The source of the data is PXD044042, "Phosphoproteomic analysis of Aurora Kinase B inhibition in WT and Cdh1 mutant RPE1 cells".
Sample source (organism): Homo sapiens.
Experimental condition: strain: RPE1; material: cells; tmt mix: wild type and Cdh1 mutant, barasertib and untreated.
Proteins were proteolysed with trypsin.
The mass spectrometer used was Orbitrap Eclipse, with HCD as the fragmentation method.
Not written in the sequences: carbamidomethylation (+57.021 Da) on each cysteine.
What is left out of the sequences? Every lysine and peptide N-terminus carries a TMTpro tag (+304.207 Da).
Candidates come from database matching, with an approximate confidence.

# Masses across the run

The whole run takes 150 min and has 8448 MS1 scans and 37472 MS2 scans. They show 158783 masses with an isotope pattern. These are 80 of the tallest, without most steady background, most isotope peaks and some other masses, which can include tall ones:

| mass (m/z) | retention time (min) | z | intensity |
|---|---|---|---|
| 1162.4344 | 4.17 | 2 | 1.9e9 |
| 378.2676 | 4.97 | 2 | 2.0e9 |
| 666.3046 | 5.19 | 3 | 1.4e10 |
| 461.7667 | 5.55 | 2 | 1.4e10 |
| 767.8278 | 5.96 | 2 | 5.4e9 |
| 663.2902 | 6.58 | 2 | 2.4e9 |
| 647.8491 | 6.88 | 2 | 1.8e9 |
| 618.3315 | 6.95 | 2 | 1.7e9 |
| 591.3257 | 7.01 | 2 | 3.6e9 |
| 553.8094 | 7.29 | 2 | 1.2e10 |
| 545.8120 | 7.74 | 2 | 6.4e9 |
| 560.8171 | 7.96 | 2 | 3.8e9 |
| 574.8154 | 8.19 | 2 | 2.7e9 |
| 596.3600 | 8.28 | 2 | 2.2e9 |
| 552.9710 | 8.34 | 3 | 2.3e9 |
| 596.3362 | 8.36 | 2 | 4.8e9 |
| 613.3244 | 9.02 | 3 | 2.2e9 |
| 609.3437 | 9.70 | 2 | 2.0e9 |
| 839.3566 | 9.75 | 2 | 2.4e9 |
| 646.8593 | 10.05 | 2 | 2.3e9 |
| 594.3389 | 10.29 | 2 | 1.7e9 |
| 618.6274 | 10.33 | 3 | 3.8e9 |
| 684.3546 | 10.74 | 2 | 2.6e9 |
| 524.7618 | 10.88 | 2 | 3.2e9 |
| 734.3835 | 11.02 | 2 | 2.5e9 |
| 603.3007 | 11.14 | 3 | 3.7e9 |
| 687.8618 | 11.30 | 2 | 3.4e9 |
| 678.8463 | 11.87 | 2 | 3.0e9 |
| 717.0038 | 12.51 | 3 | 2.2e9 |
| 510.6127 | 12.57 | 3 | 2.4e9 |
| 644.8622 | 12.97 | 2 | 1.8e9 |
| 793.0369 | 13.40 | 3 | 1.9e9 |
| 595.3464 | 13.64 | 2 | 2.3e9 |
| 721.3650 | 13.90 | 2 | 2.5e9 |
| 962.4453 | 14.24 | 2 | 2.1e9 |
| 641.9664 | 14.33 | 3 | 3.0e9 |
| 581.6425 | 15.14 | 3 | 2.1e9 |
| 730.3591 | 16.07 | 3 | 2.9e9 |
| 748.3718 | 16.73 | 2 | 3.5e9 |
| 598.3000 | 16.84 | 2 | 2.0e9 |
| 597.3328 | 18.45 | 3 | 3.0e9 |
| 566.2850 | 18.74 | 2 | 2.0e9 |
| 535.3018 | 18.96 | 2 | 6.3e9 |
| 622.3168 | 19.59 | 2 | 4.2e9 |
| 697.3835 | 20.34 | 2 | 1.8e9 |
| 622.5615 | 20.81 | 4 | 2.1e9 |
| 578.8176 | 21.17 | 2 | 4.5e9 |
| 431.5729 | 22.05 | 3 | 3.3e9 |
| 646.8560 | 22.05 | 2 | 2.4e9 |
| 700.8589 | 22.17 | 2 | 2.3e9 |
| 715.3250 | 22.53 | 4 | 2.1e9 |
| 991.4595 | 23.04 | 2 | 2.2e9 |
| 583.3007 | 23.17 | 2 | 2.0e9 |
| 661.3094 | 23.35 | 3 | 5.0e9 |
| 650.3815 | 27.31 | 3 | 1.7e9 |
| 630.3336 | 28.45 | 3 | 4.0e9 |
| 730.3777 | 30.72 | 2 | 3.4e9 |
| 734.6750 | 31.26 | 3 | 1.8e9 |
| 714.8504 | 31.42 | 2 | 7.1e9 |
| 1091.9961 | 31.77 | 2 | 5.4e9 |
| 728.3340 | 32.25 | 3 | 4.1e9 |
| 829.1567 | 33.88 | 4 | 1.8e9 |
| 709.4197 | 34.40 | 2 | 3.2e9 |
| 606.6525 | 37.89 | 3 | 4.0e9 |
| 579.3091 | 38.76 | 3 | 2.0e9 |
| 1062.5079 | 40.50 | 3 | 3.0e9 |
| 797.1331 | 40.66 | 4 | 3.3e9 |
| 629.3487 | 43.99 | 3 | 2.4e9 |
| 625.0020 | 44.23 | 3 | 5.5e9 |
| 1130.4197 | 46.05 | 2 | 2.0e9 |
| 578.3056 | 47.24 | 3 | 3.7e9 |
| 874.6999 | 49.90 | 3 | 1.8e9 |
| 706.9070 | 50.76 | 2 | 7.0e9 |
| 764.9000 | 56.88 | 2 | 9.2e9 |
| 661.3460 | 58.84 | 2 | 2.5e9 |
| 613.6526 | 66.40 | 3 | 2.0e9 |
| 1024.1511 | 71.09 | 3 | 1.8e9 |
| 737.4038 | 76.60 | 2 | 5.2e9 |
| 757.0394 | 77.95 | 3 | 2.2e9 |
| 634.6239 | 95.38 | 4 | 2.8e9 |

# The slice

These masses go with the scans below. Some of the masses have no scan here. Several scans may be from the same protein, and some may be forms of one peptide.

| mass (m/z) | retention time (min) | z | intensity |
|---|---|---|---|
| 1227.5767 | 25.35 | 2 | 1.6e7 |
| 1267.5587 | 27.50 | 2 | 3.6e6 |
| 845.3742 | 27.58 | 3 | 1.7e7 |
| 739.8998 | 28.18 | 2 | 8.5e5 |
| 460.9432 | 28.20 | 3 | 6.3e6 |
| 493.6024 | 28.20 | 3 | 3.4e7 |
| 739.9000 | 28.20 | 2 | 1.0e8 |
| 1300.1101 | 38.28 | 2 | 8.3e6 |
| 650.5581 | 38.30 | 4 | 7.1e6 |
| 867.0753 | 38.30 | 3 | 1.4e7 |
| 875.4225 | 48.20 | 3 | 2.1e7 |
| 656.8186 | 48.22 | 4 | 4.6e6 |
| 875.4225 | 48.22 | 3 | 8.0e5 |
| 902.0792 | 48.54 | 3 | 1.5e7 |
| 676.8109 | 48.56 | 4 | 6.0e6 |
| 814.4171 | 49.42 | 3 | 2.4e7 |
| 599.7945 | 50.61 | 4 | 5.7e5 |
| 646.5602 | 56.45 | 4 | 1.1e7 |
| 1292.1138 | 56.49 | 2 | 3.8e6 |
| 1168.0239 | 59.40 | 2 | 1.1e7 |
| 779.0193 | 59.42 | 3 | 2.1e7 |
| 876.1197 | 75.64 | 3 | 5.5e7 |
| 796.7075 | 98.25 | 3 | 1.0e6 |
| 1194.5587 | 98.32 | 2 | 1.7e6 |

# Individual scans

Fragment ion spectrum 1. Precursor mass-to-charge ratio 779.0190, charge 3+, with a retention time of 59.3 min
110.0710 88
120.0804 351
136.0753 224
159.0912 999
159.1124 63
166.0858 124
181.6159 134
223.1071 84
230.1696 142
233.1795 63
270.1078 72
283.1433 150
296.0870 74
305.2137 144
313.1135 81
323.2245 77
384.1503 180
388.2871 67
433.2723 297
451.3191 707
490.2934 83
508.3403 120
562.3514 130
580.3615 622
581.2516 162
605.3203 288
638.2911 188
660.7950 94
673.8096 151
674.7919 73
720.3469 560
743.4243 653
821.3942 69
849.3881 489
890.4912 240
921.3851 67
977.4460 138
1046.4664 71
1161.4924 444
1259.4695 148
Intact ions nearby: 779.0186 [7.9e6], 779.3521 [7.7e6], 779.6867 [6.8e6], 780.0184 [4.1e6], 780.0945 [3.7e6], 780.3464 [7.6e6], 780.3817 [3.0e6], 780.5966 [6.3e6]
Putative peptide: QGDDEQS(+79.97)DWFYEK
Chance of being right: 99%
Protein: G patch domain-containing protein 2 (GPATCH2, Q9NW75)
Labelled peaks: 120.0804 = Imm-F, 136.0753 = Imm-Y, 159.0912 = Imm-W, 305.2137 = intact tag, 433.2723 = b1, 451.3191 = y1, 490.2934 = b2, 562.3514 = y2-H2O, 580.3615 = y2, 605.3203 = b3, 720.3469 = b4, 743.4243 = y3, 821.3942 = a5, 849.3881 = b5, 890.4912 = y4, 977.4460 = b6, 1046.4664 = b7-H3PO4, 1161.4924 = b8-H3PO4, 1259.4695 = b8

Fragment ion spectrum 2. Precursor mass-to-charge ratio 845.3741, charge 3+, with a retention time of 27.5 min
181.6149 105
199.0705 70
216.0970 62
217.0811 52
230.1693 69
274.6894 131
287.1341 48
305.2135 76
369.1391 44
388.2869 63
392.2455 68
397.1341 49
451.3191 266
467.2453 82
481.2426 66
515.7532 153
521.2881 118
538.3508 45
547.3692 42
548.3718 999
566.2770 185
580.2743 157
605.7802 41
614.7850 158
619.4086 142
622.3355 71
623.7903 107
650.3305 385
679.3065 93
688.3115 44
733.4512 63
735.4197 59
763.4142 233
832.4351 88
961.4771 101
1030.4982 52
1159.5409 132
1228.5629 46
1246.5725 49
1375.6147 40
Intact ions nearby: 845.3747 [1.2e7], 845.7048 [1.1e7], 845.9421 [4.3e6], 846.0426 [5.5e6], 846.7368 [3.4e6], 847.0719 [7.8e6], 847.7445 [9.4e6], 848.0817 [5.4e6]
Putative peptide: SEEIS(+79.97)ESES(+79.97)EETNAPK
Chance of being right: 40%
Lower-ranked matches: SEEIS(+79.97)ES(+79.97)ESEETNAPK (35%); SEEIS(+79.97)ESESEET(+79.97)NAPK (15%)
Too few site-determining ions to place the modification firmly.
Protein: Atrophin-1 (ATN1, P54259)
Labelled peaks, taking the likeliest candidate: 199.0705 = internal-ES-H2O, 216.0970 = internal-TN, 217.0811 = internal-ES, 274.6894 = y2++, 287.1341 = internal-TNA, 305.2135 = intact tag, 392.2455 = b1, 451.3191 = y1, 521.2881 = b2, 548.3718 = y2, 619.4086 = y3, 622.3355 = a3, 650.3305 = b3, 733.4512 = y4, 735.4197 = a4, 763.4142 = b4, 832.4351 = b5-H3PO4, 961.4771 = b6-H3PO4

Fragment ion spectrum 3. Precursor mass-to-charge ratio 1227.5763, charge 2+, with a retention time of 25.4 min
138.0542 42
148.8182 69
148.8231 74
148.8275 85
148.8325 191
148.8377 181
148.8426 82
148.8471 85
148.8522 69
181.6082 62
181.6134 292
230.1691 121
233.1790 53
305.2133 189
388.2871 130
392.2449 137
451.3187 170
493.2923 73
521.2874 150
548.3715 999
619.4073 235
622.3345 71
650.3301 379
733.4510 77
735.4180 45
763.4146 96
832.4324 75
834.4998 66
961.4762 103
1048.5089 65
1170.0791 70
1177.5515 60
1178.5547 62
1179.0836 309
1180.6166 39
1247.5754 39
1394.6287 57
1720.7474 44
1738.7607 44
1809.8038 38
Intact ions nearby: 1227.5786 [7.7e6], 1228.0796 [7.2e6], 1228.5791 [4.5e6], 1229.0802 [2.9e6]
Putative peptide: SEEIS(+79.97)ESESEETNAPK
Chance of being right: 65%
Lower-ranked matches: SEEISES(+79.97)ESEETNAPK (25%); SEEISESES(+79.97)EETNAPK (10%)
Too few site-determining ions to place the modification firmly.
Protein: Atrophin-1 (ATN1, P54259)
Labelled peaks, taking the likeliest candidate: 305.2133 = intact tag, 392.2449 = b1, 451.3187 = y1, 493.2923 = a2, 521.2874 = b2, 548.3715 = y2, 619.4073 = y3, 622.3345 = a3, 650.3301 = b3, 733.4510 = y4, 735.4180 = a4, 763.4146 = b4, 832.4324 = b5-H3PO4, 834.4998 = y5, 961.4762 = b6-H3PO4, 1048.5089 = b7-H3PO4, 1177.5515 = b8-H3PO4, 1178.5547 = b8-H3PO4 iso1

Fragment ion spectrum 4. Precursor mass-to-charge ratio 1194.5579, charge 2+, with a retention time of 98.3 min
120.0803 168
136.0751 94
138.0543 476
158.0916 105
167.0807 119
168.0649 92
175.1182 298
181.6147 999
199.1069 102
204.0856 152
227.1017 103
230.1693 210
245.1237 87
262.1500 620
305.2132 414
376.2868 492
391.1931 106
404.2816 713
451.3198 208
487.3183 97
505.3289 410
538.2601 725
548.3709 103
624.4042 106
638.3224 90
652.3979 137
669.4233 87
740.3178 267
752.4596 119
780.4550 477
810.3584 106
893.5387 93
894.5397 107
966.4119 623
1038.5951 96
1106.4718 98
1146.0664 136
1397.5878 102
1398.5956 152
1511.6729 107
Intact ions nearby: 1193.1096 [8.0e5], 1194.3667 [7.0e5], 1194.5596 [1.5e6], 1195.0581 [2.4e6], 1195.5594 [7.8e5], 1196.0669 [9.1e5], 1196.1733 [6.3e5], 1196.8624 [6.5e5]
Putative peptide: VTFQIGSFAS(+79.97)PESDFESR
Chance of being right: 85%
Lower-ranked matches: VTFQIGS(+79.97)FASPESDFESR (10%)
Too few site-determining ions to place the modification firmly.
Protein: Folliculin-interacting protein 2 (FNIP2, Q9P278)
Labelled peaks, taking the likeliest candidate: 120.0803 = Imm-F, 158.0916 = y1-NH3, 175.1182 = y1, 199.1069 = internal-PE-CO, 227.1017 = internal-PE, 245.1237 = y2-NH3, 262.1500 = y2, 305.2132 = intact tag, 376.2868 = a1, 391.1931 = y3, 404.2816 = b1, 487.3183 = b2-H2O, 505.3289 = b2, 538.2601 = y4, 624.4042 = a3, 652.3979 = b3, 740.3178 = y6, 752.4596 = a4, 780.4550 = b4, 893.5387 = b5, 966.4119 = y8, 1106.4718 = y10-H3PO4, 1397.5878 = y13-H3PO4, 1398.5956 = y13-H3PO4 iso1

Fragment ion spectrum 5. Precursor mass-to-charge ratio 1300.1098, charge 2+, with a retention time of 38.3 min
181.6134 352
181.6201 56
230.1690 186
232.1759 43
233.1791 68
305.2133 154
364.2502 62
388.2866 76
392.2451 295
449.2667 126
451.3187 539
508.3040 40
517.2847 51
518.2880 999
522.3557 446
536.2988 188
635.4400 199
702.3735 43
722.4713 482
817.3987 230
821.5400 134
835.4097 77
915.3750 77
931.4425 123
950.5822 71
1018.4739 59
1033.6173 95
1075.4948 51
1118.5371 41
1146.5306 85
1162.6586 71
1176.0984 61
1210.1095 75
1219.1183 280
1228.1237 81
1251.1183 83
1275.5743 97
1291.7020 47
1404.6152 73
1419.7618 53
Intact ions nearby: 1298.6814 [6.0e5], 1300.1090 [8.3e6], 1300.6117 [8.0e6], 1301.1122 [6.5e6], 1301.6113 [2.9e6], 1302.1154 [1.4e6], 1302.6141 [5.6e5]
Putative peptide: SGSPS(+79.97)DNSGAEEM(+15.99)EVSLAK
Chance of being right: 60%
Lower-ranked matches: SGS(+79.97)PSDNSGAEEM(+15.99)EVSLAK (35%)
Too few site-determining ions to place the modification firmly.
Protein: RAC-alpha serine/threonine-protein kinase (AKT1, P31749)
Labelled peaks, taking the likeliest candidate: 305.2133 = intact tag, 364.2502 = a1, 392.2451 = b1, 449.2667 = b2, 451.3187 = y1, 508.3040 = a3, 518.2880 = b3-H2O, 522.3557 = y2, 536.2988 = b3, 635.4400 = y3, 702.3735 = b5-H3PO4, 722.4713 = y4, 817.3987 = b6-H3PO4, 821.5400 = y5, 915.3750 = b6, 931.4425 = b7-H3PO4, 950.5822 = y6, 1018.4739 = b8-H3PO4, 1033.6173 = y7-CH4SO, 1075.4948 = b9-H3PO4, 1146.5306 = b10-H3PO4, 1162.6586 = y8-CH4SO, 1251.1183 = prec-H3PO4++, 1275.5743 = b11-H3PO4, 1291.7020 = y9-CH4SO, 1404.6152 = b12-H3PO4, 1419.7618 = y11-CH4SO

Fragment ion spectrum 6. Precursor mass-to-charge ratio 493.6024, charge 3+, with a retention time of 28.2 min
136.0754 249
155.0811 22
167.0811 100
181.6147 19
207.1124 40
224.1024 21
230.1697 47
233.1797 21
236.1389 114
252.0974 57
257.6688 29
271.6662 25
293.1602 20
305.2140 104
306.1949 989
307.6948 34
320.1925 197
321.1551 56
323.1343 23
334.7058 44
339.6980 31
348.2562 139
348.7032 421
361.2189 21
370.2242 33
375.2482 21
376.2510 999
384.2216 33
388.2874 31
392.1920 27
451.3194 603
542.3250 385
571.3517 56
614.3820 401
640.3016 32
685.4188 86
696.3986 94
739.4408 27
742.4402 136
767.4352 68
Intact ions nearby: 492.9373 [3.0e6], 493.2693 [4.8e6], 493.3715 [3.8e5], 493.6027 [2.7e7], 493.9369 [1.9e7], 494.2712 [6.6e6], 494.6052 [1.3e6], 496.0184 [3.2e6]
Putative peptide: APS(+79.97)PGAYK
Chance of being right: 99%
Protein: Atrophin-1 (ATN1, P54259)
Labelled peaks: 136.0754 = Imm-Y, 155.0811 = internal-PG, 305.2140 = intact tag, 307.6948 = y2++, 348.2562 = a1, 376.2510 = b1, 451.3194 = y1, 542.3250 = b3-H3PO4, 614.3820 = y2, 640.3016 = b3, 685.4188 = y3, 696.3986 = b5-H3PO4, 742.4402 = y4, 767.4352 = b6-H3PO4

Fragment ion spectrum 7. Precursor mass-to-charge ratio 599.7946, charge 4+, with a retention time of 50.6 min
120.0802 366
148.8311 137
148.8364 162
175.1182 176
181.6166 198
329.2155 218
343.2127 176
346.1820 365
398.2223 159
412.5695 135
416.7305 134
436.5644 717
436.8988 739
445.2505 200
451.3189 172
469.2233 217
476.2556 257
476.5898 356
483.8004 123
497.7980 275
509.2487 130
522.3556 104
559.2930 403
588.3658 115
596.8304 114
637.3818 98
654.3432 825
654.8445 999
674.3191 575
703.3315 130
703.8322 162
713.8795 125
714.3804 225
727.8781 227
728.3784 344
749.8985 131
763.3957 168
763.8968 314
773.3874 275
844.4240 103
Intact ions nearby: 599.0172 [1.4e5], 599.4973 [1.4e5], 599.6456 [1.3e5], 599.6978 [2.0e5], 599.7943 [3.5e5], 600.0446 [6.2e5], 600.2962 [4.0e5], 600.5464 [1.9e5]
Putative peptide: RPLWHES(+79.97)DFAVDNVGNR
Chance of being right: 99%
Protein: G patch domain-containing protein 2 (GPATCH2, Q9NW75)
Labelled peaks: 120.0802 = Imm-F, 175.1182 = y1, 346.1820 = y3, 445.2505 = y4, 469.2233 = b8+++, 497.7980 = b5++, 559.2930 = y5, 596.8304 = b7-H3PO4++, 654.3432 = b8-H3PO4++, 654.8445 = b8-H3PO4++ iso1, 674.3191 = y6, 703.3315 = b8++, 703.8322 = b8++ iso1, 727.8781 = b9-H3PO4++, 728.3784 = b9-H3PO4++ iso1, 763.3957 = b10-H3PO4++, 773.3874 = y7, 844.4240 = y8

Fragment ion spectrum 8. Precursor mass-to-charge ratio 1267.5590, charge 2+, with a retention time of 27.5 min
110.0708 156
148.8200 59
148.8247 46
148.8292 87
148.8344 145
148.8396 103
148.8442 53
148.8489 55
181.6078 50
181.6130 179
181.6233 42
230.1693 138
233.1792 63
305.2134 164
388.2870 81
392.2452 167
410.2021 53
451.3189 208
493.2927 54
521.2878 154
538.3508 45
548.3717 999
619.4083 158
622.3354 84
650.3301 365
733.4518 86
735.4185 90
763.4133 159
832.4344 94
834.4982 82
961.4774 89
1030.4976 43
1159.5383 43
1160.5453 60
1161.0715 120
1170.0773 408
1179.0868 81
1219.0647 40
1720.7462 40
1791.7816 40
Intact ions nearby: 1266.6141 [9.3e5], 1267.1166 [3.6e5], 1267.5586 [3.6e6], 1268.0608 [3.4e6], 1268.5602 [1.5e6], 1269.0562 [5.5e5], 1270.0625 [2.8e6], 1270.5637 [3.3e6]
Putative peptide: SEEIS(+79.97)ESES(+79.97)EETNAPK
Chance of being right: 45%
Lower-ranked matches: SEEIS(+79.97)ES(+79.97)ESEETNAPK (35%); SEEISES(+79.97)ES(+79.97)EETNAPK (15%)
Too few site-determining ions to place the modification firmly.
Protein: Atrophin-1 (ATN1, P54259)
Labelled peaks, taking the likeliest candidate: 305.2134 = intact tag, 392.2452 = b1, 451.3189 = y1, 493.2927 = a2, 521.2878 = b2, 548.3717 = y2, 619.4083 = y3, 622.3354 = a3, 650.3301 = b3, 733.4518 = y4, 735.4185 = a4, 763.4133 = b4, 832.4344 = b5-H3PO4, 834.4982 = y5, 961.4774 = b6-H3PO4

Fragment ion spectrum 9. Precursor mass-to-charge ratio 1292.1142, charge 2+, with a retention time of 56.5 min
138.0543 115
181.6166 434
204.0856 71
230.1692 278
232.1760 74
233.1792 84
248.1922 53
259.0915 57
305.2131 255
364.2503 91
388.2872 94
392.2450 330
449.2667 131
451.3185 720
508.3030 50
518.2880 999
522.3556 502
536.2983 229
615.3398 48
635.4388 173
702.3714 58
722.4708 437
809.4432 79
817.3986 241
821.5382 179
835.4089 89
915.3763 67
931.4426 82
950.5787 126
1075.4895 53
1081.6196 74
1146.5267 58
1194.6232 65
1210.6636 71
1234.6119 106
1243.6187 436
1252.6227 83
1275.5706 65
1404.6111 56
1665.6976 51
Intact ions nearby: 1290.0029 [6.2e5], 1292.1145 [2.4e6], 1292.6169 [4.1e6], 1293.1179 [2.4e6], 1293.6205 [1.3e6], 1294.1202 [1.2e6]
Putative peptide: SGSPS(+79.97)DNSGAEEMEVSLAK
Chance of being right: 60%
Lower-ranked matches: SGS(+79.97)PSDNSGAEEMEVSLAK (30%); SGSPSDNS(+79.97)GAEEMEVSLAK (5%)
Too few site-determining ions to place the modification firmly.
Protein: RAC-alpha serine/threonine-protein kinase (AKT1, P31749)
Labelled peaks, taking the likeliest candidate: 259.0915 = internal-EE, 305.2131 = intact tag, 364.2503 = a1, 392.2450 = b1, 449.2667 = b2, 451.3185 = y1, 508.3030 = a3, 518.2880 = b3-H2O, 522.3556 = y2, 536.2983 = b3, 615.3398 = b4-H2O, 635.4388 = y3, 702.3714 = b5-H3PO4, 722.4708 = y4, 817.3986 = b6-H3PO4, 821.5382 = y5, 915.3763 = b6, 931.4426 = b7-H3PO4, 950.5787 = y6, 1075.4895 = b9-H3PO4, 1081.6196 = y7, 1146.5267 = b10-H3PO4, 1210.6636 = y8, 1275.5706 = b11-H3PO4, 1404.6111 = b12-H3PO4

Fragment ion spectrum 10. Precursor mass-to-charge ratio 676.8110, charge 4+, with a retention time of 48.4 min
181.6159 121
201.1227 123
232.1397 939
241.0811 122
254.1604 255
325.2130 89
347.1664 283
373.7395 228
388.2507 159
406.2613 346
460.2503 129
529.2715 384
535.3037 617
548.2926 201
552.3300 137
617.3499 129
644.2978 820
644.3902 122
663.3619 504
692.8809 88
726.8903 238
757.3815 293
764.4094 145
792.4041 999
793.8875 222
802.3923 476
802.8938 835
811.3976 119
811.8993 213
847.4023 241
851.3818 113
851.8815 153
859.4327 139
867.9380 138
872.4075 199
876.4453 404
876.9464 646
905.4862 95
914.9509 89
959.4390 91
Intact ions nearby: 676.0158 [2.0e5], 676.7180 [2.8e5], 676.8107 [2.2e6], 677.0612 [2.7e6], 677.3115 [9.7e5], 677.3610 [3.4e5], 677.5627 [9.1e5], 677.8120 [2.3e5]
Putative peptide: TEQELPRPQS(+79.97)PSDLDS(+79.97)LDGR
Chance of being right: 98%
Protein: Atrophin-1 (ATN1, P54259)
Labelled peaks: 232.1397 = y2, 254.1604 = internal-PR, 347.1664 = y3, 406.2613 = b1, 460.2503 = y4, 529.2715 = y5-H3PO4, 535.3037 = b2, 644.2978 = y6-H3PO4, 663.3619 = b3, 726.8903 = b10-H3PO4++, 757.3815 = y7-H3PO4, 764.4094 = a4, 792.4041 = b4, 851.3818 = y15-H3PO4++, 851.8815 = y15-H3PO4++ iso1, 872.4075 = y8-H3PO4, 876.4453 = b13-H3PO4++, 876.9464 = b13-H3PO4++ iso1, 905.4862 = b5, 959.4390 = y9-H3PO4

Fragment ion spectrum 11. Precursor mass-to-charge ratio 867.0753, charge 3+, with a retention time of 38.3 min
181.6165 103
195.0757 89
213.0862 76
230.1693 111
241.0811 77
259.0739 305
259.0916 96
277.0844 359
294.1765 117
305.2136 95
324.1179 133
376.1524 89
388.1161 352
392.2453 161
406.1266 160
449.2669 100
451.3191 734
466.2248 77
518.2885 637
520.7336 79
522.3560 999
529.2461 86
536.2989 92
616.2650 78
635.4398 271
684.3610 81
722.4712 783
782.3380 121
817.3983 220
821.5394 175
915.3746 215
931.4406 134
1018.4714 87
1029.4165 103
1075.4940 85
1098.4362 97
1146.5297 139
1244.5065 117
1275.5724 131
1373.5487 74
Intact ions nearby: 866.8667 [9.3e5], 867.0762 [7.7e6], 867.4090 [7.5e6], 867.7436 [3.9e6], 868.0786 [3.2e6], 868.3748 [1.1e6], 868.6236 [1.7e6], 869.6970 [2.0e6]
Putative peptide: SGS(+79.97)PSDNSGAEEM(+15.99)EVSLAK
Chance of being right: 98%
Protein: RAC-alpha serine/threonine-protein kinase (AKT1, P31749)
Labelled peaks: 241.0811 = internal-EE-H2O, 259.0739 = internal-EM(+15.99)-H2O, 259.0916 = internal-EE, 277.0844 = internal-EM(+15.99), 305.2136 = intact tag, 376.1524 = internal-M(+15.99)EV, 388.1161 = internal-EEM(+15.99)-H2O, 392.2453 = b1, 406.1266 = internal-EEM(+15.99), 449.2669 = b2, 451.3191 = y1, 518.2885 = b3-H3PO4, 522.3560 = y2, 616.2650 = b3, 635.4398 = y3, 722.4712 = y4, 782.3380 = b5-H2O, 817.3983 = b6-H3PO4, 821.5394 = y5, 915.3746 = b6, 931.4406 = b7-H3PO4, 1018.4714 = b8-H3PO4, 1029.4165 = b7, 1075.4940 = b9-H3PO4, 1098.4362 = b8-H2O, 1146.5297 = b10-H3PO4, 1244.5065 = b10, 1275.5724 = b11-H3PO4, 1373.5487 = b11

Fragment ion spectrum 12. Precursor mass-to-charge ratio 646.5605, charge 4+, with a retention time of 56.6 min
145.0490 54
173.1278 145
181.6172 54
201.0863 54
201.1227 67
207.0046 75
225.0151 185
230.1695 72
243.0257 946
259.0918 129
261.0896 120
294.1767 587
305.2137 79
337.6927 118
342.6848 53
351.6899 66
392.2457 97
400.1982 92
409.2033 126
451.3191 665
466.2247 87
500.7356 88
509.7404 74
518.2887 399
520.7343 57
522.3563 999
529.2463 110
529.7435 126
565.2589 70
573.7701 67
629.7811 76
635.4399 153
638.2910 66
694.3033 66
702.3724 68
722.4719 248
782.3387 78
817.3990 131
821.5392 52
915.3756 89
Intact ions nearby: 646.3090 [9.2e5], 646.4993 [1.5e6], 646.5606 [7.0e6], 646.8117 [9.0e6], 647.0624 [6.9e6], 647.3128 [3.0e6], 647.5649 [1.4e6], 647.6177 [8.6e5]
Relative to scan 11, this peptide measures about 15.99 Da lighter. Recurring here: scan 11's b1, b6, y1, y2, y3, y4 and y5.
Putative peptide: SGS(+79.97)PSDNSGAEEMEVSLAK
Chance of being right: 98%
Protein: RAC-alpha serine/threonine-protein kinase (AKT1, P31749)
Labelled peaks: 173.1278 = internal-SL-CO, 201.0863 = internal-AE, 201.1227 = internal-SL, 259.0918 = internal-EE, 261.0896 = internal-EM, 305.2137 = intact tag, 392.2457 = b1, 451.3191 = y1, 518.2887 = b3-H3PO4, 522.3563 = y2, 635.4399 = y3, 702.3724 = b5-H3PO4, 722.4719 = y4, 782.3387 = b5-H2O, 817.3990 = b6-H3PO4, 821.5392 = y5, 915.3756 = b6

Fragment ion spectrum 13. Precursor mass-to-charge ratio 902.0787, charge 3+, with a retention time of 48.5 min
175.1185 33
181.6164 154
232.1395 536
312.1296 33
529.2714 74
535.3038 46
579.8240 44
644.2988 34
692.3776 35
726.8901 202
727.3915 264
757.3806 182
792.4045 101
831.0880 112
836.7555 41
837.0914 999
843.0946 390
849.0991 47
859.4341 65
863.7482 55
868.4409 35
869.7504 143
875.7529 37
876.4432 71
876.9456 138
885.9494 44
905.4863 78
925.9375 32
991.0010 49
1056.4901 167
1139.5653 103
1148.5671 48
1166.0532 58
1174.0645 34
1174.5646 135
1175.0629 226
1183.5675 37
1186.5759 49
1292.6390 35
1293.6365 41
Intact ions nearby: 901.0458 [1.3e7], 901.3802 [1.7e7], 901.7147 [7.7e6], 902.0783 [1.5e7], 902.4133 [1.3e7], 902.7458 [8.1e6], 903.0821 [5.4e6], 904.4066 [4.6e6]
The same neutral mass as scan 10, at another charge and at about the same time. Shared peaks include that scan's b2, b4, b5 and y2.
Putative peptide: TEQELPRPQS(+79.97)PSDLDS(+79.97)LDGR
Chance of being right: 99%
Protein: Atrophin-1 (ATN1, P54259)
Labelled peaks: 175.1185 = y1, 232.1395 = y2, 529.2714 = y5-H3PO4, 535.3038 = b2, 579.8240 = b7++, 644.2988 = y6-H3PO4, 692.3776 = b9++, 726.8901 = b10-H3PO4++, 727.3915 = b10-H3PO4++ iso1, 757.3806 = y7-H3PO4, 792.4045 = b4, 876.4432 = b13-H3PO4++, 876.9456 = b13-H3PO4++ iso1, 905.4863 = b5, 1056.4901 = y10-H3PO4

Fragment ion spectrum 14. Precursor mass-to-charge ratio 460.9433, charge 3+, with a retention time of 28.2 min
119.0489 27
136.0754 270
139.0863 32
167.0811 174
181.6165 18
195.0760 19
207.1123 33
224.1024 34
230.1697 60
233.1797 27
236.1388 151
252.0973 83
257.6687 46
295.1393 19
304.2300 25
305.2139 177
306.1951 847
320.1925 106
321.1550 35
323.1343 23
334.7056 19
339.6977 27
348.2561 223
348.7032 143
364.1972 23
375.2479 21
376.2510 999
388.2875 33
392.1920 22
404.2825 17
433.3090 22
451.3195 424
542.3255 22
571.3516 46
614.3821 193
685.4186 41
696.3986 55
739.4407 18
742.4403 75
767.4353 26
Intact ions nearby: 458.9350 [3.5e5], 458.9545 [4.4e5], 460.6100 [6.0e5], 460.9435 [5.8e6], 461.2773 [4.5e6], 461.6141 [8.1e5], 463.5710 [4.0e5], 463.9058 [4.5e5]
Against scan 6, the neutral mass is about 97.98 Da lighter. Shared peaks include scan 6's b1, y1, y2, y3 and y4. Shifted by that mass: scan 6's b3 to 542.3255.
Putative peptide: APS(-18.01)PGAYK
Chance of being right: 85%
Protein: Atrophin-1 (ATN1, P54259)
Labelled peaks: 136.0754 = Imm-Y, 139.0863 = internal-PS(-18.01)-CO, 167.0811 = internal-PS(-18.01), 224.1024 = internal-S(-18.01)PG, 295.1393 = internal-S(-18.01)PGA, 305.2139 = intact tag, 321.1550 = internal-PS(-18.01)PG, 348.2561 = a1, 376.2510 = b1, 392.1920 = internal-PS(-18.01)PGA, 433.3090 = y1-H2O, 451.3195 = y1, 542.3255 = b3, 614.3821 = y2, 685.4186 = y3, 696.3986 = b5, 739.4407 = a6, 742.4403 = y4, 767.4353 = b6

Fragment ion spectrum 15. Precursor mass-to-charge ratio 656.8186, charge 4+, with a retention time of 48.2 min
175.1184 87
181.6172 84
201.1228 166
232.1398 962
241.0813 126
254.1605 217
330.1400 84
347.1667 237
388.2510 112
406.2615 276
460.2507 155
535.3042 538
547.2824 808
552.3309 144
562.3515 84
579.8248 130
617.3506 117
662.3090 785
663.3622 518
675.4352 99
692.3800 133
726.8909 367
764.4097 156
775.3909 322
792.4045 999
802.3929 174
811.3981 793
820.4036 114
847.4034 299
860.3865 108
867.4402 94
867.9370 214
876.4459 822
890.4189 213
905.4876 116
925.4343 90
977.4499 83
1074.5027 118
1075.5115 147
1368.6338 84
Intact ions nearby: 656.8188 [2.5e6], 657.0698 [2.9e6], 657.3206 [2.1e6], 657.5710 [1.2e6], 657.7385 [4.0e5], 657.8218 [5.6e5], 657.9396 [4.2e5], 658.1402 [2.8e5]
Relative to scan 13, this peptide measures about 79.97 Da lighter. The peaks in common include that scan's b2, b4, b5, b7++, b9++, y1 and y2.
Putative peptide: TEQELPRPQS(+79.97)PSDLDSLDGR
Chance of being right: 99%
Protein: Atrophin-1 (ATN1, P54259)
Labelled peaks: 175.1184 = y1, 201.1228 = internal-SL, 232.1398 = y2, 254.1605 = internal-PR, 330.1400 = y3-NH3, 347.1667 = y3, 406.2615 = b1, 460.2507 = y4, 535.3042 = b2, 547.2824 = y5, 579.8248 = b7++, 662.3090 = y6, 663.3622 = b3, 692.3800 = b9++, 726.8909 = b10-H3PO4++, 764.4097 = a4, 775.3909 = y7, 792.4045 = b4, 811.3981 = y15-H3PO4++, 860.3865 = y15++, 876.4459 = b13-H3PO4++, 890.4189 = y8, 905.4876 = b5, 925.4343 = b13++, 977.4499 = y9, 1074.5027 = y10, 1075.5115 = y10 iso1, 1368.6338 = y13-H3PO4

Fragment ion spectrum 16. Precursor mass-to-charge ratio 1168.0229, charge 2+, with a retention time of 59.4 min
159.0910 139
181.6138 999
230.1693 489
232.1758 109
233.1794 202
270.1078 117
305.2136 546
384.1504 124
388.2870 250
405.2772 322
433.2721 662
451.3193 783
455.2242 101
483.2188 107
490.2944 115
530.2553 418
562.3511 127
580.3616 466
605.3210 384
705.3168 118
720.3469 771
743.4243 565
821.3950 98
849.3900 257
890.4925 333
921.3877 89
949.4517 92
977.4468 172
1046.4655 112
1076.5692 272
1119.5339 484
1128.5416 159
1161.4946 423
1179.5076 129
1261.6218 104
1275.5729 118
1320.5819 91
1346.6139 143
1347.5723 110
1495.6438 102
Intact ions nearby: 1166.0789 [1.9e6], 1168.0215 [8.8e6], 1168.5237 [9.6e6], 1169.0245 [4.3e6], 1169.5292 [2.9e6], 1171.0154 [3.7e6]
Same neutral mass as scan 1, at another charge and at about the same time. The peaks in common include scan 1's b3, b4, b5, b6, y1, y2, y3 and y4.
Putative peptide: QGDDEQS(+79.97)DWFYEK
Chance of being right: 99%
Protein: G patch domain-containing protein 2 (GPATCH2, Q9NW75)
Labelled peaks: 159.0910 = Imm-W, 305.2136 = intact tag, 405.2772 = a1, 433.2721 = b1, 451.3193 = y1, 490.2944 = b2, 562.3511 = y2-H2O, 580.3616 = y2, 605.3210 = b3, 720.3469 = b4, 743.4243 = y3, 821.3950 = a5, 849.3900 = b5, 890.4925 = y4, 949.4517 = a6, 977.4468 = b6, 1046.4655 = b7-H3PO4, 1076.5692 = y5, 1161.4946 = b8-H3PO4, 1347.5723 = b9-H3PO4

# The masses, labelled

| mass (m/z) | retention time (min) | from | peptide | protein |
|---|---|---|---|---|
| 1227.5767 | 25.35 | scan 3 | SEEIS(+79.97)ESESEETNAPK (site uncertain) | ATN1 |
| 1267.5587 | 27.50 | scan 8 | SEEIS(+79.97)ESES(+79.97)EETNAPK (site uncertain) | ATN1 |
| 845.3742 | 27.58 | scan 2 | SEEIS(+79.97)ESES(+79.97)EETNAPK (site uncertain) | ATN1 |
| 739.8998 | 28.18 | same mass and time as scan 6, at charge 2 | APS(+79.97)PGAYK | ATN1 |
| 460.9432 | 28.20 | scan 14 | APS(-18.01)PGAYK | ATN1 |
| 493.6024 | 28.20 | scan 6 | APS(+79.97)PGAYK | ATN1 |
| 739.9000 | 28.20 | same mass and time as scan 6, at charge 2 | APS(+79.97)PGAYK | ATN1 |
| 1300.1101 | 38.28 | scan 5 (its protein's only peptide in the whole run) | SGSPS(+79.97)DNSGAEEM(+15.99)EVSLAK (site uncertain) | AKT1 (rests on one peptide) |
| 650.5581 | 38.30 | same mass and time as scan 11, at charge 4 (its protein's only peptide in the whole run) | SGS(+79.97)PSDNSGAEEM(+15.99)EVSLAK | AKT1 (rests on one peptide) |
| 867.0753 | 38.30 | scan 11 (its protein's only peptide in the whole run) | SGS(+79.97)PSDNSGAEEM(+15.99)EVSLAK | AKT1 (rests on one peptide) |
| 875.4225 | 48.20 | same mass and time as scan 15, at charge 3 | TEQELPRPQS(+79.97)PSDLDSLDGR | ATN1 |
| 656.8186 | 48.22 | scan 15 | TEQELPRPQS(+79.97)PSDLDSLDGR | ATN1 |
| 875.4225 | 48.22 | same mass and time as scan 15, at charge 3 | TEQELPRPQS(+79.97)PSDLDSLDGR | ATN1 |
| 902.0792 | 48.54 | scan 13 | TEQELPRPQS(+79.97)PSDLDS(+79.97)LDGR | ATN1 |
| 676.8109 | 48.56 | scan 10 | TEQELPRPQS(+79.97)PSDLDS(+79.97)LDGR | ATN1 |
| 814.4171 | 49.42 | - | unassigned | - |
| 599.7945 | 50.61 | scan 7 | RPLWHES(+79.97)DFAVDNVGNR | GPATCH2 |
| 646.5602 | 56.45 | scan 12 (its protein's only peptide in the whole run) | SGS(+79.97)PSDNSGAEEMEVSLAK | AKT1 (rests on one peptide) |
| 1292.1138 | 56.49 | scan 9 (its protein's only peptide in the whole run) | SGSPS(+79.97)DNSGAEEMEVSLAK (site uncertain) | AKT1 (rests on one peptide) |
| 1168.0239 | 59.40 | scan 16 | QGDDEQS(+79.97)DWFYEK | GPATCH2 |
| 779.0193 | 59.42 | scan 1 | QGDDEQS(+79.97)DWFYEK | GPATCH2 |
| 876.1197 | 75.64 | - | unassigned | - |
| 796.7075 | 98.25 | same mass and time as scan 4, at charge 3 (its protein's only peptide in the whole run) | VTFQIGSFAS(+79.97)PESDFESR (site uncertain) | FNIP2 (rests on one peptide) |
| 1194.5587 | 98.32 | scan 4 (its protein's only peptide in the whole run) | VTFQIGSFAS(+79.97)PESDFESR (site uncertain) | FNIP2 (rests on one peptide) |

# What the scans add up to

- Scans 1, 7 and 16: 2 peptides of G patch domain-containing protein 2 (GPATCH2, Q9NW75). These scans cover residues 140-156 and 278-290 of its 528 residues.
- Scans 2, 3, 6, 8, 10, 13, 14 and 15: 3 peptides of Atrophin-1 (ATN1, P54259). These scans cover residues 73-88, 92-111 and 643-650 of its 1190 residues.